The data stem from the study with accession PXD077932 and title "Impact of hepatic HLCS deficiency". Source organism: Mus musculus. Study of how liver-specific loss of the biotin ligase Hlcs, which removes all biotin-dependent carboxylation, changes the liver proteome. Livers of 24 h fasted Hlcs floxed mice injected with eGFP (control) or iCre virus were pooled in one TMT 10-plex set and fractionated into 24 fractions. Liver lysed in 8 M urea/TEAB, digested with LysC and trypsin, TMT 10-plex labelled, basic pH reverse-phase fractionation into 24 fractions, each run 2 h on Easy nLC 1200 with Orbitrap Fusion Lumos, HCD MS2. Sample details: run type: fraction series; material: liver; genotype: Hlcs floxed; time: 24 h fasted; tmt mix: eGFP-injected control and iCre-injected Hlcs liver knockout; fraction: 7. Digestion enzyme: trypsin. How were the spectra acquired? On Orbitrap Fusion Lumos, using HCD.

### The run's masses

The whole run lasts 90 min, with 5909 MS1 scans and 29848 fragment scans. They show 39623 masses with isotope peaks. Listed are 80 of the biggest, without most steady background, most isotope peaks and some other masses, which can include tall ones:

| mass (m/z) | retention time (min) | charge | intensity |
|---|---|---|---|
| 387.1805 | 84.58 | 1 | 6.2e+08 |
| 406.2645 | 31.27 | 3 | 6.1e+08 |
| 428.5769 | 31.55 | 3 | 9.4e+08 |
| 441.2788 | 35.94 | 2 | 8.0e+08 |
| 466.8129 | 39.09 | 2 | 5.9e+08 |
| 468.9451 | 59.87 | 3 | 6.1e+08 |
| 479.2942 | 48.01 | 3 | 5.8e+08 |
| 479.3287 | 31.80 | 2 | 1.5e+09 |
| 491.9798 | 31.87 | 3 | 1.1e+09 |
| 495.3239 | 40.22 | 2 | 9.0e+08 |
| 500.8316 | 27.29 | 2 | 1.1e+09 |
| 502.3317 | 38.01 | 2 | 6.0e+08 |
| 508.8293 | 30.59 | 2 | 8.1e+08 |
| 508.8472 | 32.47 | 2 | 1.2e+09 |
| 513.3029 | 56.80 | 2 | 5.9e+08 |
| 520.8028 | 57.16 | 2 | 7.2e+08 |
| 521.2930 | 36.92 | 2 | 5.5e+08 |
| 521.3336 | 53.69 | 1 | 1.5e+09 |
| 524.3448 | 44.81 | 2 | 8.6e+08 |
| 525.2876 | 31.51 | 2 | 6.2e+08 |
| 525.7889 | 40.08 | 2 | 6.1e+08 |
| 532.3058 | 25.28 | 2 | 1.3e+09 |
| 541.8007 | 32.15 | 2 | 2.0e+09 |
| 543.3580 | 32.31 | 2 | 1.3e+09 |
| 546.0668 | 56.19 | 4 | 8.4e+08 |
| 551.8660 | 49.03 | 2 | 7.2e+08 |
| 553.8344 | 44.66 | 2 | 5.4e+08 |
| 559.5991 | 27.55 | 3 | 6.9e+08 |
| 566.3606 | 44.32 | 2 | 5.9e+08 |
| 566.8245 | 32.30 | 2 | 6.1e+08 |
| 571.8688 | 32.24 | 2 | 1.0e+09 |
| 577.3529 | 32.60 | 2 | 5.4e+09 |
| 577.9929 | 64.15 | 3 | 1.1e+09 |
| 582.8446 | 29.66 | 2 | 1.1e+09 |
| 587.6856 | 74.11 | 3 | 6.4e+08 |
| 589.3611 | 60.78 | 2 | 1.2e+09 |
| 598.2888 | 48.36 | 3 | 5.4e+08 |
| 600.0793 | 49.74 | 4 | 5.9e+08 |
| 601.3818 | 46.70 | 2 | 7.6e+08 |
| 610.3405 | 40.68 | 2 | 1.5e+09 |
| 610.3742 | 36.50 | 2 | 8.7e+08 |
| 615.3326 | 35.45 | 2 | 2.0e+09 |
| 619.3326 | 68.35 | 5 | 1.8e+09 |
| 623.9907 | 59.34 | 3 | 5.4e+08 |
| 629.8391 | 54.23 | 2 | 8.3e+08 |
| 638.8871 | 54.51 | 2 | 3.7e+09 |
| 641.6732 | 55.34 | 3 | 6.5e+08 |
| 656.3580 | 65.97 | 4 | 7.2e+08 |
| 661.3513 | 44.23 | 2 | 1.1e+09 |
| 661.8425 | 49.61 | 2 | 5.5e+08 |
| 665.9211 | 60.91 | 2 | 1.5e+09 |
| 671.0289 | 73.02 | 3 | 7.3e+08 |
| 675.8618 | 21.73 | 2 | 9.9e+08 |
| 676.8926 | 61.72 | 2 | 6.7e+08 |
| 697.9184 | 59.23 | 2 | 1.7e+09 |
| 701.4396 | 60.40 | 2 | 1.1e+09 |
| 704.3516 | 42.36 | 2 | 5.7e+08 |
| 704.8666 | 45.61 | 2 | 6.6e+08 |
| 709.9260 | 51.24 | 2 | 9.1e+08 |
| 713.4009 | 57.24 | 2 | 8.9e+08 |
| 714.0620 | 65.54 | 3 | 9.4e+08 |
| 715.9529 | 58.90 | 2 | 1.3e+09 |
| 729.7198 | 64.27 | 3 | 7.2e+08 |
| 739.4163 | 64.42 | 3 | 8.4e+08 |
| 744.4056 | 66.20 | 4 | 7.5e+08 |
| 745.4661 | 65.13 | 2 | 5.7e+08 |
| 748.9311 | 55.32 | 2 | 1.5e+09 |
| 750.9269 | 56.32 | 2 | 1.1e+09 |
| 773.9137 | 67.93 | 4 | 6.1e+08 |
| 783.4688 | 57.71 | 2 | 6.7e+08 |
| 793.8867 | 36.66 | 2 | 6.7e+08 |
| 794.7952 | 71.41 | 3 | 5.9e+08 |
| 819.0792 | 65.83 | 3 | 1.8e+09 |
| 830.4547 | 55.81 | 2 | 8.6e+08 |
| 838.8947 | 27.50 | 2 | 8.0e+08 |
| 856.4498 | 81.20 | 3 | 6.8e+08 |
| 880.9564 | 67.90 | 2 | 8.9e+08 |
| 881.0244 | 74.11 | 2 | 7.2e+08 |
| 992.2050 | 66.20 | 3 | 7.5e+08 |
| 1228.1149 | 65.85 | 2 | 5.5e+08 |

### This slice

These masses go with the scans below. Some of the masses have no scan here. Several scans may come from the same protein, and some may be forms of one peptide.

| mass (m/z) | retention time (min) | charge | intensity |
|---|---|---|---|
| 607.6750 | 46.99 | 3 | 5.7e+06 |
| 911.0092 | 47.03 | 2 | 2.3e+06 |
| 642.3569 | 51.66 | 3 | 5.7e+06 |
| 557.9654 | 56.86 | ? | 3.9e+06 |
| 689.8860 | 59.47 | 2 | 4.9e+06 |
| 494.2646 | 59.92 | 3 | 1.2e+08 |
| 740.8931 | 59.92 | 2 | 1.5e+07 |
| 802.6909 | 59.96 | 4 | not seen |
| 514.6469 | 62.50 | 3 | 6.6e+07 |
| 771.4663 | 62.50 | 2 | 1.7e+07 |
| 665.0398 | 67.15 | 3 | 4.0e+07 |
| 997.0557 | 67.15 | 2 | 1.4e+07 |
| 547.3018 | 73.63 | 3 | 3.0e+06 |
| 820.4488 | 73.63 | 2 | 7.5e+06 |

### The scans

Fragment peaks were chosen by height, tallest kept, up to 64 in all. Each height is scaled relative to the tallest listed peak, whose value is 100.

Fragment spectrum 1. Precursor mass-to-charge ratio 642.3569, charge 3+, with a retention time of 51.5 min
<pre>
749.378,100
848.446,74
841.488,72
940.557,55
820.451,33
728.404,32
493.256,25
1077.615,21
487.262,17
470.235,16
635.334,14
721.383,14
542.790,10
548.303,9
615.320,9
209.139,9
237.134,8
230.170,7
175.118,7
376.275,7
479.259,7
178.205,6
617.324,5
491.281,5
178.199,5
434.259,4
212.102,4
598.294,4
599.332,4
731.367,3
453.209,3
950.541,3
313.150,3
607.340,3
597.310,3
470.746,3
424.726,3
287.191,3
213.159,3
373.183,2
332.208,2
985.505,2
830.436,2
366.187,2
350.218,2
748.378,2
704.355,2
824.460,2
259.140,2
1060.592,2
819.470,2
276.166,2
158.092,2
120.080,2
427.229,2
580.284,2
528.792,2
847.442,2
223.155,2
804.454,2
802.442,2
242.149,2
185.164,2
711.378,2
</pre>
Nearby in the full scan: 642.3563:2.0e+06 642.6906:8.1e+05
Best hit: [TMT6plex]-GFGGSNVHVILQPNTR (99%)
From: Fatty acid synthase (Fasn, P19096)
Peak annotations: 120.080: imm. F, 158.092: y1-NH3+, 175.118: y1+, 185.164: internal VI-CO, 209.139: internal VH-CO, 212.102: internal PN, 213.159: internal VI, 230.170: cleaved tag, 237.134: internal VH, 242.149: internal LQ, 259.140: y2-NH3+, 276.166: y2+, 287.191: b1+, 313.150: internal PNT, 350.218: internal HVI, 373.183: y3-NH3+, 434.259: b2+, 470.235: y4-NH3+, 487.262: y4+, 491.281: b3+, 493.256: b8++, 542.790: b9++, 548.303: b4+, 597.310: y5-H2O+, 598.294: y5-NH3+, 599.332: b10++, 607.340: a5+, 615.320: y5+, 617.324: b5-H2O+, 635.334: b5+, 711.378: y6-NH3+, 721.383: a6+, 728.404: y6+, 731.367: b6-H2O+, 749.378: b6+, 820.451: a7+, 824.460: y7-NH3+, 830.436: b7-H2O+, 841.488: y7+, 848.446: b7+, 940.557: y8+, 985.505: b8+, 1060.592: y9-NH3+, 1077.615: y9+

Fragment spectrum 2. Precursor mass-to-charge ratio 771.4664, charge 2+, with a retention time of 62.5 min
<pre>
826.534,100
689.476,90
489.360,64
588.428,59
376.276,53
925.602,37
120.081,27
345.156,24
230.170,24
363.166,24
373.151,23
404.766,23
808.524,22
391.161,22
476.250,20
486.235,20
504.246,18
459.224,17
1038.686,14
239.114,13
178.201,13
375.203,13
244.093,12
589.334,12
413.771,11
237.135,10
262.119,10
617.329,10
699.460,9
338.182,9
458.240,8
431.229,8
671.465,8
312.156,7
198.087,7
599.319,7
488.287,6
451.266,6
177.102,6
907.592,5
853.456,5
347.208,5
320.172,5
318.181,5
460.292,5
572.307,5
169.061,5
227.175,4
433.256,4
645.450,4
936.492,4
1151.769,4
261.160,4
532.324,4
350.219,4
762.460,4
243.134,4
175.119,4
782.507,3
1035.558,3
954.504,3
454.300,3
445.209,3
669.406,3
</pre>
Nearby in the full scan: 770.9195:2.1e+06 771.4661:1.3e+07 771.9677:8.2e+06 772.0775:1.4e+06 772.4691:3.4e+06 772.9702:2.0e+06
Best hit: EGGFLLVHTVLK[TMT6plex] (99%)
From: Fatty acid synthase (Fasn, P19096)
Peak annotations: 120.081: imm. F, 169.061: b2-H2O+, 227.175: internal LL, 230.170: cleaved tag, 237.135: internal VH, 239.114: internal HT, 244.093: b3+, 261.160: internal FL, 262.119: internal GGF, 318.181: internal GFL, 320.172: internal VHT-H2O, 338.182: internal VHT, 350.219: internal LVH, 363.166: a4+, 373.151: b4-H2O+, 375.203: internal GGFL, 376.276: y1+, 391.161: b4+, 451.266: internal LVHT, 454.300: y6-H2O++, 476.250: a5+, 486.235: b5-H2O+, 489.360: y2+, 504.246: b5+, 588.428: y3+, 589.334: a6+, 599.319: b6-H2O+, 617.329: b6+, 671.465: y4-H2O+, 689.476: y4+, 762.460: parent-H2O++, 808.524: y5-H2O+, 826.534: y5+, 853.456: b8+, 907.592: y6-H2O+, 925.602: y6+, 936.492: b9-H2O+, 954.504: b9+, 1035.558: b10-H2O+, 1038.686: y7+, 1151.769: y8+

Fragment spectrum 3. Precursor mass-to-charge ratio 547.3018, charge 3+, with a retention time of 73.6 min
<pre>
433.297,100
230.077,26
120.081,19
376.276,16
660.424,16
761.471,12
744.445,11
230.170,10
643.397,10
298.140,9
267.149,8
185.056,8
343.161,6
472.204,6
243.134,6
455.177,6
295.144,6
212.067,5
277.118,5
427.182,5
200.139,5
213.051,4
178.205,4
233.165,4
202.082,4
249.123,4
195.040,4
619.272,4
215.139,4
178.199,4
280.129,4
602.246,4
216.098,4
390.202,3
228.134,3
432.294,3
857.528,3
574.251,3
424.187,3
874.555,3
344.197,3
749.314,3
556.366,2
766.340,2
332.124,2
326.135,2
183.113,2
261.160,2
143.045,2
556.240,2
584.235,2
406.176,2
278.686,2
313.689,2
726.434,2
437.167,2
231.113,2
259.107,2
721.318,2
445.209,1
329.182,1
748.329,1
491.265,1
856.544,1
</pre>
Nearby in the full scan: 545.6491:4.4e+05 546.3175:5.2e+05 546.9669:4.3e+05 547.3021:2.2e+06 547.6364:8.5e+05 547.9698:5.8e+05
Best hit: DNLEFFLTNLGK[TMT6plex] (99%)
From: Fatty acid synthase (Fasn, P19096)
Peak annotations: 120.081: imm. F, 200.139: internal NL-CO, 202.082: a2+, 212.067: b2-H2O+, 213.051: b2-NH3+, 215.139: internal LT, 216.098: internal TN, 228.134: internal NL, 230.077: b2+, 230.170: cleaved tag, 233.165: internal FL-CO, 243.134: internal LE, 249.123: internal EF-CO, 259.107: internal EF-H2O, 261.160: internal FL, 267.149: internal FF-CO, 277.118: internal EF, 295.144: internal FF, 326.135: b3-NH3+, 329.182: internal LTN, 343.161: b3+, 376.276: y1+, 390.202: internal LEF, 406.176: internal EFF-H2O, 424.187: internal EFF, 433.297: y2+, 455.177: b4-NH3+, 472.204: b4+, 602.246: b5-NH3+, 619.272: b5+, 643.397: y4-NH3+, 660.424: y4+, 744.445: y5-NH3+, 748.329: b6-H2O+, 749.314: b6-NH3+, 761.471: y5+, 766.340: b6+, 856.544: y6-H2O+, 857.528: y6-NH3+, 874.555: y6+

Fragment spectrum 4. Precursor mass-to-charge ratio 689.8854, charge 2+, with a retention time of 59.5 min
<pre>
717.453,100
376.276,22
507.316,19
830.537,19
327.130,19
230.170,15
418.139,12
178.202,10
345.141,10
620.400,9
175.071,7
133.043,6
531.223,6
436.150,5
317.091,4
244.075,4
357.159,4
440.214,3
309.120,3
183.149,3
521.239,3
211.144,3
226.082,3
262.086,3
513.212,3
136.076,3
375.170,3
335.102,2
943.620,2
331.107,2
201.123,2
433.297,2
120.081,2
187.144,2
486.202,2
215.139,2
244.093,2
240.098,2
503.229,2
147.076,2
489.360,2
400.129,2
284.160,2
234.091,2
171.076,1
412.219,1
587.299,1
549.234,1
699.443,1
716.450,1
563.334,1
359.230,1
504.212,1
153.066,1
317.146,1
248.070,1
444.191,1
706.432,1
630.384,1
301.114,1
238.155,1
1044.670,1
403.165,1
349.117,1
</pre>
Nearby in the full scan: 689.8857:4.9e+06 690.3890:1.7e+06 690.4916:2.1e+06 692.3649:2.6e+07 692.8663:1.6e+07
Best hit: SSC[Carbamidomethyl]TIIPLMK[TMT6plex] (99%)
From: Fatty acid synthase (Fasn, P19096)
Peak annotations: 133.043: imm. C(cam), 147.076: a2+, 175.071: b2+, 183.149: internal IP-CO, 187.144: internal TI-CO, 211.144: internal IP, 215.139: internal TI, 230.170: cleaved tag, 234.091: internal C[Carbamidomethyl]T-CO, 244.075: internal C[Carbamidomethyl]T-H2O, 248.070: internal SC[Carbamidomethyl], 262.086: internal C[Carbamidomethyl]T, 317.091: b3-H2O+, 331.107: internal SC[Carbamidomethyl]T-H2O, 335.102: b3+, 349.117: internal SC[Carbamidomethyl]T, 357.159: internal C[Carbamidomethyl]TI-H2O, 375.170: internal C[Carbamidomethyl]TI, 376.276: y1+, 418.139: b4-H2O+, 436.150: b4+, 507.316: y2+, 521.239: a5+, 531.223: b5-H2O+, 549.234: b5+, 620.400: y3+, 699.443: y4-H2O+, 717.453: y4+, 830.537: y5+, 943.620: y6+, 1044.670: y7+

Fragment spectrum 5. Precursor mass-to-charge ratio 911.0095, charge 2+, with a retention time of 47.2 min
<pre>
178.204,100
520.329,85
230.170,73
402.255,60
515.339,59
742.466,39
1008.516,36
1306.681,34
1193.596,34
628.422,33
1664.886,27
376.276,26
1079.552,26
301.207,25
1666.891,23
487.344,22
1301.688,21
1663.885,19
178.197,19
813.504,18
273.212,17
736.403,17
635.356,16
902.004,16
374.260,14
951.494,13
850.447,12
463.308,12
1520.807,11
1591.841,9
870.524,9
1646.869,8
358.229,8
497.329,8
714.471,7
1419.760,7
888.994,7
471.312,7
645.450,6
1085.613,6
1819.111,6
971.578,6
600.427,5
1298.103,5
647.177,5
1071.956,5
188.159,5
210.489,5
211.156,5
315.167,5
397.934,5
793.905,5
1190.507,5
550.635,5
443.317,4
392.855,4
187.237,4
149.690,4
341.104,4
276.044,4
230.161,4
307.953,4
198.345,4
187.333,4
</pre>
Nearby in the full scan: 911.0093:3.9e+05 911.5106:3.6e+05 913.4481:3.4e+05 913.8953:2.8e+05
Best hit: [TMT6plex]-ATILNAGTNTDGSK[TMT6plex] (99%)
From: Fatty acid synthase (Fasn, P19096)
Peak annotations: 230.170: cleaved tag, 273.212: a1+, 301.207: b1+, 374.260: a2+, 376.276: y1+, 402.255: b2+, 463.308: y2+, 487.344: a3+, 497.329: b3-H2O+, 515.339: b3+, 520.329: y3+, 600.427: a4+, 628.422: b4+, 635.356: y4+, 714.471: a5+, 736.403: y5+, 742.466: b5+, 813.504: b6+, 850.447: y6+, 870.524: b7+, 902.004: parent-H2O++, 951.494: y7+, 971.578: b8+, 1008.516: y8+, 1079.552: y9+, 1085.613: b9+, 1193.596: y10+, 1301.688: b11+, 1306.681: y11+, 1419.760: y12+, 1520.807: y13+

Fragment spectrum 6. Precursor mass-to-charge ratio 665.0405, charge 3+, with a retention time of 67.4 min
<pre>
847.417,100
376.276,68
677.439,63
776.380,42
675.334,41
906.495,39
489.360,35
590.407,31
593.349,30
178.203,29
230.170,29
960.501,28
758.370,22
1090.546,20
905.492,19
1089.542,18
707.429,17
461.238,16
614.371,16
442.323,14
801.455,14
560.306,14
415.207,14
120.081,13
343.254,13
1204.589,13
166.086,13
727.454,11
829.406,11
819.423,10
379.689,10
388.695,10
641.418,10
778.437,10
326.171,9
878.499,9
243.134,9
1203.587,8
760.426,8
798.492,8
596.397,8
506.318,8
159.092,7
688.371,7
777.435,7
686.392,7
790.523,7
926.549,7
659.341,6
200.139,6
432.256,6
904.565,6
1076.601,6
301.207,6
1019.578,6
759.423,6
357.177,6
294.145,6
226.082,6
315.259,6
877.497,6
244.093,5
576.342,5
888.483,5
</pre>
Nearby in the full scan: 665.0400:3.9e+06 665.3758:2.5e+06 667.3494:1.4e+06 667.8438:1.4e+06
Best hit: [TMT6plex]-AC[Carbamidomethyl]VDTALENLSTLK[TMT6plex] (99%)
From: Fatty acid synthase (Fasn, P19096)
Peak annotations: 226.082: internal EN-H2O, 230.170: cleaved tag, 243.134: internal LE, 244.093: internal EN, 301.207: b1+, 357.177: internal LEN, 376.276: y1+, 461.238: b2+, 489.360: y2+, 560.306: b3+, 590.407: y3+, 675.334: b4+, 677.439: y4+, 758.370: b5-H2O+, 776.380: b5+, 790.523: y5+, 819.423: a6+, 829.406: b6-H2O+, 847.417: b6+, 904.565: y6+, 960.501: b7+, 1089.542: b8+, 1090.546: b8+ isotope, 1203.587: b9+

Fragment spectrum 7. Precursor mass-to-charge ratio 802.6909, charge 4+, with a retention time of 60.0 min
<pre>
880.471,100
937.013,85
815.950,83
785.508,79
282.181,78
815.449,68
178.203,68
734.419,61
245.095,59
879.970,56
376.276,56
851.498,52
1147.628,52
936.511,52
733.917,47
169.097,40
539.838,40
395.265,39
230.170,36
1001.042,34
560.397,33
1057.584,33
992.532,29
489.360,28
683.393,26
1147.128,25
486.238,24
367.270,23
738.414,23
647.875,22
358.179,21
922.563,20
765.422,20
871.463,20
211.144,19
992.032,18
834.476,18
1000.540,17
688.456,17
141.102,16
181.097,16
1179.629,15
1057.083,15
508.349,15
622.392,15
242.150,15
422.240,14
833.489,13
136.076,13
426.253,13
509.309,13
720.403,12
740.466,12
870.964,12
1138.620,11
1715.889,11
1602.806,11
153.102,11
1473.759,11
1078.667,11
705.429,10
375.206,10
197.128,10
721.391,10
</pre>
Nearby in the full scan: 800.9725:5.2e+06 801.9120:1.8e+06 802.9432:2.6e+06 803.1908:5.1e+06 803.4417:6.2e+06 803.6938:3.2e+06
Best hit: IPALLNTQPM[Oxidation]LQLEYTATDRHPQALK[TMT6plex] (90%)
From: Fatty acid synthase (Fasn, P19096)
Peak annotations: 136.076: imm. Y, 141.102: internal PA-CO, 169.097: internal PA, 211.144: b2+, 230.170: cleaved tag, 242.150: internal LQ, 245.095: internal PM[Oxidation], 282.181: b3+, 358.179: internal PM[Oxidation]L, 367.270: a4+, 376.276: y1+, 395.265: b4+, 486.238: internal QPM[Oxidation]L, 489.360: y2+, 508.349: b5+, 509.309: internal PALLN, 539.838: y7++, 560.397: y3+, 622.392: b6+, 647.875: y9++, 683.393: y10++, 688.456: y4+, 705.429: b7-H2O+, 733.917: y11++, 734.419: y11++ isotope, 785.508: y5+, 815.449: y12++, 815.950: y12++ isotope, 833.489: b8-H2O+, 834.476: b8-NH3+, 851.498: b8+, 870.964: y13-H2O++, 871.463: y13-NH3++, 879.970: y13++, 880.471: y13++ isotope, 922.563: y6+, 936.511: y14++, 937.013: y14++ isotope, 992.032: y15-NH3++, 992.532: y15-NH3++ isotope, 1000.540: y15++, 1001.042: y15++ isotope, 1057.083: y16++, 1057.584: y16++ isotope, 1078.667: y7+

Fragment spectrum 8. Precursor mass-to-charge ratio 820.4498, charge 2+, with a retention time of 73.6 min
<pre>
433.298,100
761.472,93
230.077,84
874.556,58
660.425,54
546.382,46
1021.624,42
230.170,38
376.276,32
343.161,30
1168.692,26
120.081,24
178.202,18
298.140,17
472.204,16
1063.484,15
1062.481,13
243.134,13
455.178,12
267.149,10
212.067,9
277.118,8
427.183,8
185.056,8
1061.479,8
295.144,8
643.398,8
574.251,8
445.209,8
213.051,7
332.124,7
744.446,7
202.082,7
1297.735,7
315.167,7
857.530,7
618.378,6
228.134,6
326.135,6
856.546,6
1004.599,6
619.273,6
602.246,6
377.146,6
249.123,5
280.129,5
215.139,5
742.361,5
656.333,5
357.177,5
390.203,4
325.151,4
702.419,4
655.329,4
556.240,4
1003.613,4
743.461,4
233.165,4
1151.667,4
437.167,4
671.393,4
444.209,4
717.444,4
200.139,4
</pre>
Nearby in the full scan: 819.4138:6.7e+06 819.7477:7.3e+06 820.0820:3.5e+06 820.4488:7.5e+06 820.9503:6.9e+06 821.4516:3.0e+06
The same neutral mass as scan 3, in a different charge state and at about the same time. The peaks in common include that scan's b3+, b4+, b5+, y1+, y2+, y4+, y5+ and y6+.
Best hit: DNLEFFLTNLGK[TMT6plex] (99%)
From: Fatty acid synthase (Fasn, P19096)
Peak annotations: 120.081: imm. F, 200.139: internal NL-CO, 202.082: a2+, 212.067: b2-H2O+, 213.051: b2-NH3+, 215.139: internal LT, 228.134: internal NL, 230.077: b2+, 230.170: cleaved tag, 243.134: internal LE, 249.123: internal EF-CO, 267.149: internal FF-CO, 277.118: internal EF, 295.144: internal FF, 315.167: a3+, 325.151: b3-H2O+, 326.135: b3-NH3+, 343.161: b3+, 357.177: internal NLE, 376.276: y1+, 390.203: internal LEF, 433.298: y2+, 444.209: a4+, 455.178: b4-NH3+, 472.204: b4+, 546.382: y3+, 602.246: b5-NH3+, 619.273: b5+, 643.398: y4-NH3+, 660.425: y4+, 743.461: y5-H2O+, 744.446: y5-NH3+, 761.472: y5+, 856.546: y6-H2O+, 857.530: y6-NH3+, 874.556: y6+, 1003.613: y7-H2O+, 1004.599: y7-NH3+, 1021.624: y7+, 1151.667: y8-NH3+, 1168.692: y8+, 1297.735: y9+

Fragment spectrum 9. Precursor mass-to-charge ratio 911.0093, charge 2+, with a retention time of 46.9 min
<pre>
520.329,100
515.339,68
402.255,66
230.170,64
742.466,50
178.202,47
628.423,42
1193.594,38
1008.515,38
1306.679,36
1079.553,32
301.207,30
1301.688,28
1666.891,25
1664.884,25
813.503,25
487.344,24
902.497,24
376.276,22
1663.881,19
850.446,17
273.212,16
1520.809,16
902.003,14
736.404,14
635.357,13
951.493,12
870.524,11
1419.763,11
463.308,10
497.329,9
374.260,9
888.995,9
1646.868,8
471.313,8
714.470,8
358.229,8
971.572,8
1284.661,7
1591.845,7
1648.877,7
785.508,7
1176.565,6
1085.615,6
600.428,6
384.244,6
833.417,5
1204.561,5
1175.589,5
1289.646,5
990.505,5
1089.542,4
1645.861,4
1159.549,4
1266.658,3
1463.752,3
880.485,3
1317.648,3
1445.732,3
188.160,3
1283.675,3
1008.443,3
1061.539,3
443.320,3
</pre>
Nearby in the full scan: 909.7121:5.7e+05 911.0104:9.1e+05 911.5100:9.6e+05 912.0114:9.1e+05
The same precursor as scan 5 and at about the same time. Shared peaks include scan 5's y6+, y7+, y8+, y9+, y10+, y11+, y12+ and y13+.
Best hit: [TMT6plex]-ATILNAGTNTDGSK[TMT6plex] (99%)
From: Fatty acid synthase (Fasn, P19096)
Peak annotations: 230.170: cleaved tag, 273.212: a1+, 301.207: b1+, 374.260: a2+, 376.276: y1+, 384.244: b2-H2O+, 402.255: b2+, 463.308: y2+, 487.344: a3+, 497.329: b3-H2O+, 515.339: b3+, 520.329: y3+, 600.428: a4+, 628.423: b4+, 635.357: y4+, 714.470: a5+, 736.404: y5+, 742.466: b5+, 785.508: a6+, 813.503: b6+, 833.417: y6-NH3+, 850.446: y6+, 870.524: b7+, 902.003: parent-H2O++, 902.497: parent-NH3++, 951.493: y7+, 971.572: b8+, 990.505: y8-H2O+, 1008.515: y8+, 1061.539: y9-H2O+, 1079.553: y9+, 1085.615: b9+, 1175.589: y10-H2O+, 1176.565: y10-NH3+, 1193.594: y10+, 1283.675: b11-H2O+, 1284.661: b11-NH3+, 1289.646: y11-NH3+, 1301.688: b11+, 1306.679: y11+, 1419.763: y12+, 1445.732: b13+, 1520.809: y13+

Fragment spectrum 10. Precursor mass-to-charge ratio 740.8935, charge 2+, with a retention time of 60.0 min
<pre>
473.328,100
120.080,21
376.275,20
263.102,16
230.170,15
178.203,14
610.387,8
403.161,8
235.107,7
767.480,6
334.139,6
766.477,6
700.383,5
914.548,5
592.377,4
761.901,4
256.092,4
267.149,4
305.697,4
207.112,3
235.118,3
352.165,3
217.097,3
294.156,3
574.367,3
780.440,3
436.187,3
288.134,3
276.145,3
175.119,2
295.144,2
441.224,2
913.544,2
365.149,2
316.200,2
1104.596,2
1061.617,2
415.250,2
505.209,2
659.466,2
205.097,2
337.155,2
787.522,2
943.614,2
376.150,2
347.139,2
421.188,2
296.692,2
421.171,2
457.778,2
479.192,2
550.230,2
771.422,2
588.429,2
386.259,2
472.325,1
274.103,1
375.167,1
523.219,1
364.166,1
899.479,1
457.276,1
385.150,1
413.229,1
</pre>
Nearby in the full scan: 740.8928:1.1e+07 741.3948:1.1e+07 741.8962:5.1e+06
Best hit: FDASFFGVHPK[TMT6plex] (99%)
From: Fatty acid synthase (Fasn, P19096)
Peak annotations: 120.080: imm. F, 205.097: internal FG, 230.170: cleaved tag, 235.107: a2+, 235.118: internal HP, 256.092: internal DAS-H2O, 263.102: b2+, 267.149: internal FF-CO, 274.103: internal DAS, 294.156: internal GVH, 295.144: internal FF, 334.139: b3+, 352.165: internal FFG, 376.275: y1+, 403.161: b4-H2O+, 421.171: b4+, 441.224: internal FGVH, 457.276: y6++, 457.778: y6++ isotope, 473.328: y2+, 550.230: b5-H2O+, 592.377: y3-H2O+, 610.387: y3+, 766.477: y5+, 913.544: y6+

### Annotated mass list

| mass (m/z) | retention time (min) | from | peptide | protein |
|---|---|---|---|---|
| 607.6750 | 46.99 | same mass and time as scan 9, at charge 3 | [TMT6plex]-ATILNAGTNTDGSK[TMT6plex] | Fasn |
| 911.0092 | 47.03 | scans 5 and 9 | [TMT6plex]-ATILNAGTNTDGSK[TMT6plex] | Fasn |
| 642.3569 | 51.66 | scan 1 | [TMT6plex]-GFGGSNVHVILQPNTR | Fasn |
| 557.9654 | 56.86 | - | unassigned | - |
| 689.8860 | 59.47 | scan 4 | SSC[Carbamidomethyl]TIIPLMK[TMT6plex] | Fasn |
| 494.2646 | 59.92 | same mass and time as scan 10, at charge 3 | FDASFFGVHPK[TMT6plex] | Fasn |
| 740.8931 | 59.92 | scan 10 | FDASFFGVHPK[TMT6plex] | Fasn |
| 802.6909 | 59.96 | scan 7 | IPALLNTQPM[Oxidation]LQLEYTATDRHPQALK[TMT6plex] | Fasn |
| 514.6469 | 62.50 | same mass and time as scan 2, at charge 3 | EGGFLLVHTVLK[TMT6plex] | Fasn |
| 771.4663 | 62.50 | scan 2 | EGGFLLVHTVLK[TMT6plex] | Fasn |
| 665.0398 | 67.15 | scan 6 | [TMT6plex]-AC[Carbamidomethyl]VDTALENLSTLK[TMT6plex] | Fasn |
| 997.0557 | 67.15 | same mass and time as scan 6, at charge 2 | [TMT6plex]-AC[Carbamidomethyl]VDTALENLSTLK[TMT6plex] | Fasn |
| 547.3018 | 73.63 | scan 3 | DNLEFFLTNLGK[TMT6plex] | Fasn |
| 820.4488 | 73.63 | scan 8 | DNLEFFLTNLGK[TMT6plex] | Fasn |

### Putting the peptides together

- Scans 1, 2, 3, 4, 5, 6, 7, 8, 9 and 10: 8 peptides of Fatty acid synthase (Fasn, P19096). These scans cover residues 60-70, 244-257, 394-409, 777-786, 791-802, 1221-1234, 1251-1276 and 1333-1344 of its 2504 residues.